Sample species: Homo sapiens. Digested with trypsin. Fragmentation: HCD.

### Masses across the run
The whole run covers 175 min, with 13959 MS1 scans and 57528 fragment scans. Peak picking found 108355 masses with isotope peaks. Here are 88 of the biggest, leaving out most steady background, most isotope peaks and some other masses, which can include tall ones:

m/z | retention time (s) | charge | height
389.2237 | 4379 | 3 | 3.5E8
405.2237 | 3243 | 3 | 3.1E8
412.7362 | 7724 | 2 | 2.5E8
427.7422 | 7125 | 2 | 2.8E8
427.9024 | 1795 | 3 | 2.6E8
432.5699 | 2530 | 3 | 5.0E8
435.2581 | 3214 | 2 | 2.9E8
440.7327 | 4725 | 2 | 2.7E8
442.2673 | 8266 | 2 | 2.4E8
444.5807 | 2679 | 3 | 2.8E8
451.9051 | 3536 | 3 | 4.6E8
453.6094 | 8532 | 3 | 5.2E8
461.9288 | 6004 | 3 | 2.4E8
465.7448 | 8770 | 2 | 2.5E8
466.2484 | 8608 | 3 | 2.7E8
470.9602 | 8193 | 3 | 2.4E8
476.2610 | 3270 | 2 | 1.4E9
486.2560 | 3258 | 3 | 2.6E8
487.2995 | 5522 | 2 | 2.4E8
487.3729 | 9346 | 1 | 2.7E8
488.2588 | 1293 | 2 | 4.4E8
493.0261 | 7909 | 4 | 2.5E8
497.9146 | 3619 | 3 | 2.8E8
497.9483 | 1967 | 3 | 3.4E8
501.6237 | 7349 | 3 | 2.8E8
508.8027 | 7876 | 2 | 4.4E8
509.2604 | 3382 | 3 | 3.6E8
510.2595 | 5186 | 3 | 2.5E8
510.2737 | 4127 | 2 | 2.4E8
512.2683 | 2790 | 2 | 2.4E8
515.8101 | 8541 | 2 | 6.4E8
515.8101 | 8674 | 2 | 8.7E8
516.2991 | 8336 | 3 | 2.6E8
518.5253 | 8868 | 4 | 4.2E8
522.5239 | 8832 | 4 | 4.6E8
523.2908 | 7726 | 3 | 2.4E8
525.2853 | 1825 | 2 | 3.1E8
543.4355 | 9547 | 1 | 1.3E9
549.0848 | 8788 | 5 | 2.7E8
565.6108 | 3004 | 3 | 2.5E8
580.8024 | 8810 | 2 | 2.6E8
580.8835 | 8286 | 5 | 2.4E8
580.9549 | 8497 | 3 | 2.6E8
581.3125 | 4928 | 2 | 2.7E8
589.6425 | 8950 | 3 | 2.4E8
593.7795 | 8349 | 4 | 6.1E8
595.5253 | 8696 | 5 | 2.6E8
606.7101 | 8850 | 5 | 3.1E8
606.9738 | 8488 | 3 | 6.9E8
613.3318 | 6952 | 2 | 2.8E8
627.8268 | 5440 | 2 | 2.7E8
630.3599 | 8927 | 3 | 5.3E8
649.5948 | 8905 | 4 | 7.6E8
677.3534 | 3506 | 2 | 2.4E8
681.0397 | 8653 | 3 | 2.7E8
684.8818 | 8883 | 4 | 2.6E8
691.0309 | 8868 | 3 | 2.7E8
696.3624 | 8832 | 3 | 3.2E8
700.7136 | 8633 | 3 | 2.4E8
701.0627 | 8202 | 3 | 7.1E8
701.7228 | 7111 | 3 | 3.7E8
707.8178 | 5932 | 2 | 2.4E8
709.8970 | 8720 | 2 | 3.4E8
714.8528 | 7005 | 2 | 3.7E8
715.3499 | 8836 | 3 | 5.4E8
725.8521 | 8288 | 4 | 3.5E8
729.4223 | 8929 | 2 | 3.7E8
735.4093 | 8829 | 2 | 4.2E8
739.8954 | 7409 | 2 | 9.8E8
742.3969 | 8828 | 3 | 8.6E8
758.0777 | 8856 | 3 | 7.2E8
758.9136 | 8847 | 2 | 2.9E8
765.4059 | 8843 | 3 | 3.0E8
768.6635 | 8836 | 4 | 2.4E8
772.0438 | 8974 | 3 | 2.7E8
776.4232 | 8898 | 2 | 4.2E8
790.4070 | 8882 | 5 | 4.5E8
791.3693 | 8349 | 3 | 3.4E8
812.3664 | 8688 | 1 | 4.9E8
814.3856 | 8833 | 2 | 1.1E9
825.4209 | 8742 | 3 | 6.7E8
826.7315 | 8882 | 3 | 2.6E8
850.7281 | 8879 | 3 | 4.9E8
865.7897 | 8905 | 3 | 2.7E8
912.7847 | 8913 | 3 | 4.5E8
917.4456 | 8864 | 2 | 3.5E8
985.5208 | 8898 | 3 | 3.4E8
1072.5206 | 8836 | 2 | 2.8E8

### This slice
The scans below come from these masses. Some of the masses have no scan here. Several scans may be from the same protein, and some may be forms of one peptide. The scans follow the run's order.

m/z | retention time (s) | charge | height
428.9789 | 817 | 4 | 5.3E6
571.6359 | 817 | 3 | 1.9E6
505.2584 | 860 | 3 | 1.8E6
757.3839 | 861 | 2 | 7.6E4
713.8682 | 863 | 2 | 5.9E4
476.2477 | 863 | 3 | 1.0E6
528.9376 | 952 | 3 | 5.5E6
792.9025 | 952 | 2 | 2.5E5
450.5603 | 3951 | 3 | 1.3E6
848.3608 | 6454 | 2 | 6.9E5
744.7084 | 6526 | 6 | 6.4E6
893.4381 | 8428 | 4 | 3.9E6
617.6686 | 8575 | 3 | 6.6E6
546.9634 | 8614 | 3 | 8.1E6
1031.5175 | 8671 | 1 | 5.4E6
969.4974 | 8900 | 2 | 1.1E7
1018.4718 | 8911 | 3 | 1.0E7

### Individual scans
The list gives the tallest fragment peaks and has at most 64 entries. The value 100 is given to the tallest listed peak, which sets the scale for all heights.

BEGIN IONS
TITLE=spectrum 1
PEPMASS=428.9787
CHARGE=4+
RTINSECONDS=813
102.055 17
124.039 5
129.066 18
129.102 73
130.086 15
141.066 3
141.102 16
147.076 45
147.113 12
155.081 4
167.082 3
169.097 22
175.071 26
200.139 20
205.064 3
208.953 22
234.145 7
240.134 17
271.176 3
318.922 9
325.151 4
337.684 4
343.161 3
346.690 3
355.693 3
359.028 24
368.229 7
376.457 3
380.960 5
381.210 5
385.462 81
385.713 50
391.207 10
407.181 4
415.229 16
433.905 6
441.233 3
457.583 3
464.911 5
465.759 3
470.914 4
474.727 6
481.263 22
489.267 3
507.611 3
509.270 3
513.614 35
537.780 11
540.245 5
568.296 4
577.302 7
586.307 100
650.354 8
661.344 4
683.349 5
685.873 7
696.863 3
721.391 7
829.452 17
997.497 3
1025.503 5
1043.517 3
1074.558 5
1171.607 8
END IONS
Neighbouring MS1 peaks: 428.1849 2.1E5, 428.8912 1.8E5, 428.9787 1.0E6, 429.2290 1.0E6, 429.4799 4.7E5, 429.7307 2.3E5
Putative peptide: SSPAAKPGSTPSRPSSAK
Certainty: 99%
Alternative assignments: none
Protein: Microtubule-associated protein RP/EB family member 2 (MAPRE2, Q15555)
Peaks accounted for: 129.10 is y1-H2O+, 130.09 is y1-NH3+, 141.10 is int(PA-CO), 147.08 is a2+, 147.11 is y1+, 155.08 is int(PG), 169.10 is int(PA), 175.07 is b2+, 200.14 is y2-H2O+, 240.13 is int(PAA), 271.18 is int(AAK), 325.15 is b4-H2O+, 343.16 is b4+, 368.23 is int(PAAK), 385.46 is y16++++, 385.71 is y16++++ isotope, 391.21 is y12+++, 415.23 is y8++, 433.91 is y13+++, 441.23 is b14+++, 457.58 is y14+++, 465.76 is y9++, 481.26 is y15+++, 489.27 is y5+, 509.27 is y10++, 513.61 is y16+++, 537.78 is y11++, 577.30 is y12-H2O++, 586.31 is y12++, 650.35 is y13++, 661.34 is b14++, 685.87 is y14++, 721.39 is y15++, 829.45 is y8+, 1074.56 is y11+, 1171.61 is y12+

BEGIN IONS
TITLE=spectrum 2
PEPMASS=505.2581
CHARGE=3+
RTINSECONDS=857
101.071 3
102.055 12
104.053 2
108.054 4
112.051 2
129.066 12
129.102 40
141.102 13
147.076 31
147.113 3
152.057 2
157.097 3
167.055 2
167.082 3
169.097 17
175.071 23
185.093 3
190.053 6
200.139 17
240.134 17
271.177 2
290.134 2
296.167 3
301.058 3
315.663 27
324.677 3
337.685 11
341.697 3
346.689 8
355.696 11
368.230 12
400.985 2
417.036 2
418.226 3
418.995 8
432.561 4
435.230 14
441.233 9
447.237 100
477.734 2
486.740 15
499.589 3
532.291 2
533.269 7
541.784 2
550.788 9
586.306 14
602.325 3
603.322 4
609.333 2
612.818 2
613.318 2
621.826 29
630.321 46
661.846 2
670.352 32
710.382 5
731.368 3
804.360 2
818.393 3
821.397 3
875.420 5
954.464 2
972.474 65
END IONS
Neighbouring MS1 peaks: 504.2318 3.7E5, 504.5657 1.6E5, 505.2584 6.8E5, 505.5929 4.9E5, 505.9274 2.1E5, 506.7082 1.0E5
Relative to scan 1, this peptide measures about 199.13 Da lighter. The peaks in common include scan 1's b2+. Moved by the same mass, divided by the ion's charge: scan 1's y5+ to 290.13 (y3+ here), y8+ to 630.32 (y6+ here), y8++ to 315.66 (y6++ here), y11+ to 875.42 (y9+ here), y12+ to 972.47 (y10+ here).
Putative peptide: SSPAAKPGSTPSRPSS
Certainty: 99%
Alternative assignments: none
Protein: Microtubule-associated protein RP/EB family member 2 (MAPRE2, Q15555)
Peaks accounted for: 141.10 is int(PA-CO), 147.08 is a2+, 157.10 is int(SP-CO), 167.08 is int(SP-H2O), 169.10 is int(PA), 175.07 is b2+, 185.09 is int(SP), 200.14 is int(AK), 240.13 is int(PAA), 271.18 is int(AAK), 290.13 is y3+, 315.66 is y6++, 368.23 is int(PAAK), 447.24 is y14+++, 477.73 is y10-H2O++, 486.74 is y10++, 533.27 is y5+, 541.78 is y11-H2O++, 550.79 is y11++, 586.31 is y12++, 612.82 is b13++, 613.32 is y13-NH3++, 621.83 is y13++, 630.32 is y6+, 670.35 is y14++, 731.37 is y7+, 818.39 is y8+, 875.42 is y9+, 954.46 is y10-H2O+, 972.47 is y10+

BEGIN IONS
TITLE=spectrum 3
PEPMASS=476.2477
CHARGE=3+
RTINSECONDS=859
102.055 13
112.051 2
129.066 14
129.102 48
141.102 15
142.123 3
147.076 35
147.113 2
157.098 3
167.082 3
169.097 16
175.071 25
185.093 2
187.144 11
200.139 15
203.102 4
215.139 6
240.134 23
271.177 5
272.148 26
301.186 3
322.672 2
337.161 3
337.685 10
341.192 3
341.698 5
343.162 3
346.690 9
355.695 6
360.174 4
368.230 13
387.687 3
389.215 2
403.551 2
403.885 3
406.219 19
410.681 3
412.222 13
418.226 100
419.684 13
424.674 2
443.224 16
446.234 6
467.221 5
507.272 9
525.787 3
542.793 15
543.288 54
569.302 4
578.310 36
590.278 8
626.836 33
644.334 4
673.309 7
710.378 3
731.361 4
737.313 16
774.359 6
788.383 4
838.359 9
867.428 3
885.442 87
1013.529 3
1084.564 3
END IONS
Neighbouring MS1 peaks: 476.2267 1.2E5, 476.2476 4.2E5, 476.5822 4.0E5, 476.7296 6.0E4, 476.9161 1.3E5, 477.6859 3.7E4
Relative to scan 2, this peptide measures about 87.03 Da lighter. Recurring here: scan 2's b2+. Shifted by that mass, divided by the ion's charge: that scan's y3+ to 203.10 (y2+ here), y5+ to 446.23 (y4+ here), y6+ to 543.29 (y5+ here), y6++ to 272.15 (y5++ here), y7+ to 644.33 (y6+ here).
Putative peptide: SSPAAKPGSTPSRPS
Certainty: 99%
Alternative assignments: none
Protein: Microtubule-associated protein RP/EB family member 2 (MAPRE2, Q15555)
Peaks accounted for: 141.10 is int(PA-CO), 147.08 is a2+, 169.10 is int(PA), 175.07 is b2+, 185.09 is y2-H2O+, 200.14 is int(AK), 203.10 is y2+, 240.13 is int(PAA), 271.18 is int(AAK), 272.15 is y5++, 322.67 is y6++, 341.19 is y3-H2O+, 343.16 is b4+, 368.23 is int(PAAK), 418.23 is y13+++, 443.22 is y9++, 446.23 is y4+, 507.27 is y10++, 542.79 is y11++, 543.29 is y5+, 569.30 is y12-H2O++, 578.31 is y12++, 626.84 is y13++, 644.33 is y6+, 731.36 is y7+, 788.38 is y8+, 867.43 is b10-NH3+, 885.44 is y9+, 1013.53 is y10+, 1084.56 is y11+

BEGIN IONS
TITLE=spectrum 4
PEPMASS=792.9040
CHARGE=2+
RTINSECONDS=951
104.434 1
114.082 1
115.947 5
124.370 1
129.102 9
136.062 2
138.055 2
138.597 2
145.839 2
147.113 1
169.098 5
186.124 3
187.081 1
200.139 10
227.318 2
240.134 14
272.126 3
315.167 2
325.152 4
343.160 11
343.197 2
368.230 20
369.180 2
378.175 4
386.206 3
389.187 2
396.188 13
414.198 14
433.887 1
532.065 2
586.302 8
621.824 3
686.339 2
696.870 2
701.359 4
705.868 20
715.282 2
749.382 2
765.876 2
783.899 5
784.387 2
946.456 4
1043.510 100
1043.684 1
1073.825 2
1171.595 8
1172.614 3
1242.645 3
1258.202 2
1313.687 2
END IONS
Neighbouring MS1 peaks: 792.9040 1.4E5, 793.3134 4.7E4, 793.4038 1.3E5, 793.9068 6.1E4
Relative to scan 2, the neutral mass is about 71.04 Da heavier. Moved by the same mass, divided by the ion's charge: scan 2's y6+ to 701.36 (y7+ here), y9+ to 946.46 (y10+ here), y10+ to 1043.51 (y11+ here), y11++ to 586.30 (y12++ here), y12++ to 621.82 (y13++ here).
Putative peptide: SSPAAKPGSTPSRPSSA
Certainty: 99%
Alternative assignments: none
Protein: Microtubule-associated protein RP/EB family member 2 (MAPRE2, Q15555)
Peaks accounted for: 169.10 is int(PA), 200.14 is int(AK), 240.13 is int(PAA), 272.13 is b3+, 315.17 is a4+, 325.15 is b4-H2O+, 343.16 is b4+, 368.23 is int(PAAK), 386.21 is a5+, 396.19 is b5-H2O+, 414.20 is b5+, 586.30 is y12++, 621.82 is y13++, 696.87 is y15-H2O++, 701.36 is y7+, 705.87 is y15++, 749.38 is y16++, 783.90 is precursor-H2O++, 784.39 is precursor-NH3++, 946.46 is y10+, 1043.51 is y11+, 1171.60 is y12+, 1242.65 is y13+, 1313.69 is y14+

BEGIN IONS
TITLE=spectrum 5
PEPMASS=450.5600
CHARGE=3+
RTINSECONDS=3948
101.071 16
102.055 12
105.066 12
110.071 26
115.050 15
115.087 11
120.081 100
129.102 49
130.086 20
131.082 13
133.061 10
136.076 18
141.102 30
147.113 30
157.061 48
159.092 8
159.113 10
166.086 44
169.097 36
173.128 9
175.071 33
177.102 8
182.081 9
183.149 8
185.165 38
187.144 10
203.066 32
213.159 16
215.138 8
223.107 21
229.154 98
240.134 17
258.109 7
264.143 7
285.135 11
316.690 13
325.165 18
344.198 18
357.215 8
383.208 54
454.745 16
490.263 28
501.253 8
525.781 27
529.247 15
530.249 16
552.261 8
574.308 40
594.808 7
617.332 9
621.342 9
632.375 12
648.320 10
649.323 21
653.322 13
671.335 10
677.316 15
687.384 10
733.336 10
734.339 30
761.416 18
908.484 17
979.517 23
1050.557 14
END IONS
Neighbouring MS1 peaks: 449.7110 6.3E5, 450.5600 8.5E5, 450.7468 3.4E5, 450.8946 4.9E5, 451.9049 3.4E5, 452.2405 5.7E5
Putative peptide: SDPAAFESRLEK
Certainty: 99%
Alternative assignments: none
Protein: ATP synthase mitochondrial F1 complex assembly factor 1 (ATPAF1, Q5TC12)
Peaks accounted for: 102.06 is immonium E, 120.08 is immonium F, 129.10 is y1-H2O+, 130.09 is y1-NH3+, 147.11 is y1+, 175.07 is a2+, 203.07 is b2+, 240.13 is int(PAA), 316.69 is y5++, 383.21 is y10+++, 454.75 is y7++, 490.26 is y8++, 525.78 is y9++, 529.25 is b10-NH3++, 574.31 is y10++, 632.38 is y5+, 761.42 is y6+, 908.48 is y7+, 979.52 is y8+, 1050.56 is y9+

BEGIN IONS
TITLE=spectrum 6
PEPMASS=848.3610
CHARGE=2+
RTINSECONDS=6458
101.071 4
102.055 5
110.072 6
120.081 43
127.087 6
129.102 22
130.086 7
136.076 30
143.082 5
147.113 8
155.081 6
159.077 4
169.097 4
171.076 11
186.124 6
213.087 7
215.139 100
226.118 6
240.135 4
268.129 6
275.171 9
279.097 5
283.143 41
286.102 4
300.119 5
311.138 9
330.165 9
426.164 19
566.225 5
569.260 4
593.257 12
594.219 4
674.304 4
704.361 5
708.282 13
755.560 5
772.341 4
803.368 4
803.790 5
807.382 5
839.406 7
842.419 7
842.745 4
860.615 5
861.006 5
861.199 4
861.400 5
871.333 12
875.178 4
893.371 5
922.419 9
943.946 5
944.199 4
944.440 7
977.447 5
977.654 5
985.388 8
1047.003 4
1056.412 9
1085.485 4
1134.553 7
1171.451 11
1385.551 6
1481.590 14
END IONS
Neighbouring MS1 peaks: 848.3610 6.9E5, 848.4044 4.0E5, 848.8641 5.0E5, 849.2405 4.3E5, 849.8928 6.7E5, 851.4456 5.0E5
Putative peptide: FYDANYDGKEYDPV
Certainty: 99%
Alternative assignments: none
Protein: Microtubule-associated protein RP/EB family member 2 (MAPRE2, Q15555)
Peaks accounted for: 102.06 is immonium E, 120.08 is immonium F, 136.08 is immonium Y, 186.12 is int(GK), 213.09 is int(DP), 215.14 is y2+, 279.10 is int(YD), 283.14 is a2+, 311.14 is b2+, 330.17 is y3+, 426.16 is b3+, 593.26 is b10-H2O++, 594.22 is b5-NH3+, 807.38 is y7+, 871.33 is b7-H2O+, 922.42 is y8+, 1085.49 is y9+, 1481.59 is b12+

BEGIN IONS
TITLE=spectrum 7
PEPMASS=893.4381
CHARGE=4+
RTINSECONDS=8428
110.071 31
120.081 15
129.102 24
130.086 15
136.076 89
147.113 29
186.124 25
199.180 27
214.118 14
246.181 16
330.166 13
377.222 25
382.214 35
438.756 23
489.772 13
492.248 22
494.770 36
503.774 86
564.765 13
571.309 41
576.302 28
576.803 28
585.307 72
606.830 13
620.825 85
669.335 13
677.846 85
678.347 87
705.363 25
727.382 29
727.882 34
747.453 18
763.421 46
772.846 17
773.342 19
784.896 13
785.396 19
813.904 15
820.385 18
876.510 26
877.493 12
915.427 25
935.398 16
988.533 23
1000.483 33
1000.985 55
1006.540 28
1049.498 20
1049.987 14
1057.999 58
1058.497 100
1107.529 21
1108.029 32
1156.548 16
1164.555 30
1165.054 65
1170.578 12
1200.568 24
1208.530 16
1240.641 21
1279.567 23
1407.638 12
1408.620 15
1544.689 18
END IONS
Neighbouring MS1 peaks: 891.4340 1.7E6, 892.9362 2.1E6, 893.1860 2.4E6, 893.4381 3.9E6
Putative peptide: LLH(+15.99)RGADINYANVDGLTALHQAC(+57.02)IDDNVDMVK picked at isotope +3
Certainty: 80%
Alternative assignments: none
Protein: Protein phosphatase 1 regulatory subunit 12A (PPP1R12A, O14974), if the peptide is right
Peaks accounted for: 110.07 is immonium H, 129.10 is y1-H2O+, 130.09 is y1-NH3+, 136.08 is immonium Y, 147.11 is y1+, 186.12 is int(NV-CO), 199.18 is a2+, 214.12 is int(NV), 246.18 is y2+, 377.22 is y3+, 492.25 is y4+, 494.77 is b9-H2O++, 503.77 is b9++, 576.30 is b10-H2O++, 576.80 is b10-H2O++ isotope, 585.31 is b10++, 620.83 is b11++, 669.34 is b12-NH3++, 677.85 is b12++, 678.35 is b12++ isotope, 705.36 is y6+, 727.38 is b13++, 727.88 is b13++ isotope, 772.85 is y13++, 773.34 is y13++ isotope, 784.90 is b14++, 785.40 is b14++ isotope, 820.39 is y7+, 915.43 is y16++, 988.53 is b9-H2O+, 1000.48 is y18++, 1000.99 is y18++ isotope, 1006.54 is b9+, 1058.00 is y19++, 1058.50 is y19++ isotope, 1107.53 is y20++, 1108.03 is y20++ isotope, 1164.56 is y21++, 1165.05 is y21++ isotope, 1208.53 is y10+, 1240.64 is b11+, 1279.57 is y11+, 1407.64 is y12+, 1544.69 is y13+

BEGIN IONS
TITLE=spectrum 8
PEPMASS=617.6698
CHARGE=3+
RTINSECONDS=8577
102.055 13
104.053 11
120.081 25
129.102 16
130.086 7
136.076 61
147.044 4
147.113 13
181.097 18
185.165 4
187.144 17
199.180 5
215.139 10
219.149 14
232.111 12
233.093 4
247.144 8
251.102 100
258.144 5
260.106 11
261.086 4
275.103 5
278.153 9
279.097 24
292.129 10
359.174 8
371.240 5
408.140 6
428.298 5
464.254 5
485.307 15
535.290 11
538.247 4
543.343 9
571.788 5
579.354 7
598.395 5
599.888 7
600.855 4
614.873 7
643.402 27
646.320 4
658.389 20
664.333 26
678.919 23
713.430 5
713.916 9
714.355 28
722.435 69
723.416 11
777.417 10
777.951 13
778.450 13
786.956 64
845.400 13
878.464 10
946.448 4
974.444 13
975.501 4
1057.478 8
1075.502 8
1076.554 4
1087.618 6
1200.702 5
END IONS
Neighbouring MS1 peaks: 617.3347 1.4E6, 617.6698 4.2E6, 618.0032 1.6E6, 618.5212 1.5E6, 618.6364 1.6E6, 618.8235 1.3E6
Putative peptide: DYESASLTEVRALLRK
Certainty: 99%
Alternative assignments: none
Protein: Alpha-actinin-2 (ACTN2, P35609)
Peaks accounted for: 102.06 is immonium E, 129.10 is y1-H2O+, 130.09 is y1-NH3+, 136.08 is immonium Y, 147.11 is y1+, 187.14 is int(LT-CO), 215.14 is int(LT), 251.10 is a2+, 261.09 is b2-H2O+, 279.10 is b2+, 408.14 is b3+, 428.30 is y7++, 543.34 is y9++, 599.89 is y10++, 643.40 is y11++, 678.92 is y12++, 713.43 is y13-H2O++, 713.92 is y13-NH3++, 722.44 is y13++, 777.95 is y14-H2O++, 778.45 is y14-NH3++, 786.96 is y14++

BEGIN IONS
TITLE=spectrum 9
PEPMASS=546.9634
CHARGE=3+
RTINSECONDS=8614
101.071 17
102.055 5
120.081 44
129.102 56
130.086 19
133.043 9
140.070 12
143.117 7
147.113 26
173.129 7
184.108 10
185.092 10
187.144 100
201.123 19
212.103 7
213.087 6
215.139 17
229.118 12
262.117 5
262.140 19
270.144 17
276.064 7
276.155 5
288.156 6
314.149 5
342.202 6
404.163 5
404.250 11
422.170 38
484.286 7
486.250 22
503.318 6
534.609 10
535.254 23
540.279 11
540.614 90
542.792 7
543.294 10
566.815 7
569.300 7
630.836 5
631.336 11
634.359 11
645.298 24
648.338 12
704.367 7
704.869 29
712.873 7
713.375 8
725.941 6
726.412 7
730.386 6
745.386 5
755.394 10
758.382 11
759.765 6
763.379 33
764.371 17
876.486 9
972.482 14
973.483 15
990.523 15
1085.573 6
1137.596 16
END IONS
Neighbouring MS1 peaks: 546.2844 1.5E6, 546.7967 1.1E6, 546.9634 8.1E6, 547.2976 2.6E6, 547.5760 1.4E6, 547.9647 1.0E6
Putative peptide: TLSSIFNIEMVKEK
Certainty: 99%
Alternative assignments: none
Protein: ATP synthase mitochondrial F1 complex assembly factor 1 (ATPAF1, Q5TC12)
Peaks accounted for: 102.06 is immonium E, 120.08 is immonium F, 129.10 is y1-H2O+, 130.09 is y1-NH3+, 147.11 is y1+, 187.14 is a2+, 215.14 is b2+, 270.14 is int(LSS-H2O), 276.16 is y2+, 288.16 is int(LSS), 404.25 is y3+, 503.32 is y4+, 569.30 is y9++, 634.36 is y5+, 704.37 is y12-NH3++, 712.87 is y12++, 713.38 is y12++ isotope, 745.39 is b7-H2O+, 876.49 is b8+, 990.52 is y8+, 1137.60 is y9+

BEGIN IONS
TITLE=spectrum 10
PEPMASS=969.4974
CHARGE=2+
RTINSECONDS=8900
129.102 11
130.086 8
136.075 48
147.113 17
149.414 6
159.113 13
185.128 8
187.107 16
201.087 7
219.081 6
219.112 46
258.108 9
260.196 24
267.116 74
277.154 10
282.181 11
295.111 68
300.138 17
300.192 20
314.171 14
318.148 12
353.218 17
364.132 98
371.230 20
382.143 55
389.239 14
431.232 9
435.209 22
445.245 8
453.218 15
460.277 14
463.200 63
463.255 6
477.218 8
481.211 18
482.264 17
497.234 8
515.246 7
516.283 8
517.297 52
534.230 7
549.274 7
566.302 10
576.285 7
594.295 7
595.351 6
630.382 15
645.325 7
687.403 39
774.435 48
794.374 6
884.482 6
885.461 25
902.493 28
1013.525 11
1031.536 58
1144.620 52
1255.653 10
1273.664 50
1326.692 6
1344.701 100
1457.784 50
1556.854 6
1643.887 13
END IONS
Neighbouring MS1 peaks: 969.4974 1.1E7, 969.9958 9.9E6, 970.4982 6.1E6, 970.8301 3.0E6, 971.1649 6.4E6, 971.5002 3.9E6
Putative peptide: YMSVIAELEQSGLGAELK
Certainty: 99%
Alternative assignments: none
Protein: ATP synthase mitochondrial F1 complex assembly factor 1 (ATPAF1, Q5TC12)
Peaks accounted for: 129.10 is y1-H2O+, 130.09 is y1-NH3+, 136.08 is immonium Y, 147.11 is y1+, 159.11 is int(SV-CO), 185.13 is int(IA), 187.11 is int(SV), 201.09 is int(AE), 219.08 is int(MS), 258.11 is int(EQ), 260.20 is y2+, 267.12 is a2+, 282.18 is int(SVI-H2O), 295.11 is b2+, 300.14 is int(MSV-H2O), 300.19 is int(SVI), 314.17 is int(IAE), 318.15 is int(MSV), 364.13 is b3-H2O+, 371.23 is y3-H2O+, 382.14 is b3+, 389.24 is y3+, 431.23 is int(MSVI), 453.22 is a4+, 460.28 is y4+, 463.20 is b4-H2O+, 481.21 is b4+, 517.30 is y5+, 566.30 is a5+, 576.29 is b5-H2O+, 594.30 is b5+, 630.38 is y6+, 687.40 is y7+, 774.44 is y8+, 794.37 is b7+, 884.48 is y9-H2O+, 885.46 is y9-NH3+, 902.49 is y9+, 1013.53 is y10-H2O+, 1031.54 is y10+, 1144.62 is y11+, 1255.65 is y12-H2O+, 1273.66 is y12+, 1326.69 is y13-H2O+, 1344.70 is y13+, 1457.78 is y14+, 1556.85 is y15+, 1643.89 is y16+

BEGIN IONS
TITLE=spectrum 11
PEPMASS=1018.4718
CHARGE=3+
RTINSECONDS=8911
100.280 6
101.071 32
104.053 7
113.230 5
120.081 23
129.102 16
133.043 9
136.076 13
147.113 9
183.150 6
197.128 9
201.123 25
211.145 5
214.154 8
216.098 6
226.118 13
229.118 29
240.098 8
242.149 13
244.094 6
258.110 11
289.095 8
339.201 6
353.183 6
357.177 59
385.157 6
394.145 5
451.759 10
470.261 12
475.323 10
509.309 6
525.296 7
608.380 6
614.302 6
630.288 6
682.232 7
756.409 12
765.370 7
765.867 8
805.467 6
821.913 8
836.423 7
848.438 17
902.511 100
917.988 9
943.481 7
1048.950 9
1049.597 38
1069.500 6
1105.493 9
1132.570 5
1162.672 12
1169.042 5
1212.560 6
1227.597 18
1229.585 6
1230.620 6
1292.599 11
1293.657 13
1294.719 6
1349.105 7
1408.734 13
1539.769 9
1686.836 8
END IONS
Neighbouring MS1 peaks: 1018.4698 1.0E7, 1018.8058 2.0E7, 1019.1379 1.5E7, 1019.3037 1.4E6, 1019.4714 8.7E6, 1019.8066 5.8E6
Putative peptide: VEQLC(+57.02)SGAAYC(+57.02)QFMDMLFPGC(+57.02)ISLKK
Certainty: 99%
Alternative assignments: none
Protein: Microtubule-associated protein RP/EB family member 2 (MAPRE2, Q15555)
Peaks accounted for: 101.07 is immonium Q, 104.05 is immonium M, 120.08 is immonium F, 129.10 is y1-H2O+, 133.04 is immonium C(cam), 136.08 is immonium Y, 147.11 is y1+, 201.12 is a2+, 214.15 is int(QL-CO), 216.10 is int(SGA), 229.12 is b2+, 240.10 is int(EQ-H2O), 242.15 is int(QL), 258.11 is int(EQ), 289.10 is int(C(+57.02)Q), 357.18 is b3+, 394.15 is int(FMD), 451.76 is y8++, 470.26 is b4+, 475.32 is y4+, 525.30 is y9++, 630.29 is b5+, 805.47 is y7+, 902.51 is y8+, 1069.50 is y17++, 1162.67 is y10+, 1169.04 is y20++, 1212.56 is y21++, 1349.11 is y23++, 1408.73 is y12+, 1539.77 is y13+, 1686.84 is y14+

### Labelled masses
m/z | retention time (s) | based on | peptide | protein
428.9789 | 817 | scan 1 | SSPAAKPGSTPSRPSSAK | MAPRE2
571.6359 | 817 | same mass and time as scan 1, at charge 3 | SSPAAKPGSTPSRPSSAK | MAPRE2
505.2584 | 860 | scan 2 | SSPAAKPGSTPSRPSS | MAPRE2
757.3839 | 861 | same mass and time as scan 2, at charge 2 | SSPAAKPGSTPSRPSS | MAPRE2
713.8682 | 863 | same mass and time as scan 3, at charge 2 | SSPAAKPGSTPSRPS | MAPRE2
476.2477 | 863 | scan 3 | SSPAAKPGSTPSRPS | MAPRE2
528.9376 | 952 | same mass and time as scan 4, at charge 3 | SSPAAKPGSTPSRPSSA | MAPRE2
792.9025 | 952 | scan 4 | SSPAAKPGSTPSRPSSA | MAPRE2
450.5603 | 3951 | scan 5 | SDPAAFESRLEK | ATPAF1
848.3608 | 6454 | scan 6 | FYDANYDGKEYDPV | MAPRE2
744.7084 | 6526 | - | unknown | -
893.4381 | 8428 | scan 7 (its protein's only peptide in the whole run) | LLH(+15.99)RGADINYANVDGLTALHQAC(+57.02)IDDNVDMVK picked at isotope +3 (uncertain) | PPP1R12A, if the peptide is right (rests on one peptide)
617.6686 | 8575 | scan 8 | DYESASLTEVRALLRK | ACTN2
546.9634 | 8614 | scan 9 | TLSSIFNIEMVKEK | ATPAF1
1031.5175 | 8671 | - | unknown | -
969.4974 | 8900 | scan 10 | YMSVIAELEQSGLGAELK | ATPAF1
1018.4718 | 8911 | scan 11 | VEQLC(+57.02)SGAAYC(+57.02)QFMDMLFPGC(+57.02)ISLKK | MAPRE2

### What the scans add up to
- Scans 1, 2, 3, 4, 6 and 11: 6 peptides of Microtubule-associated protein RP/EB family member 2 (MAPRE2, Q15555). These scans cover residues 78-103, 157-170 and 208-225 of its 327 residues.
- Scans 5, 9 and 10: 3 peptides of ATP synthase mitochondrial F1 complex assembly factor 1 (ATPAF1, Q5TC12). These scans cover residues 90-101, 143-156 and 303-320 of its 328 residues.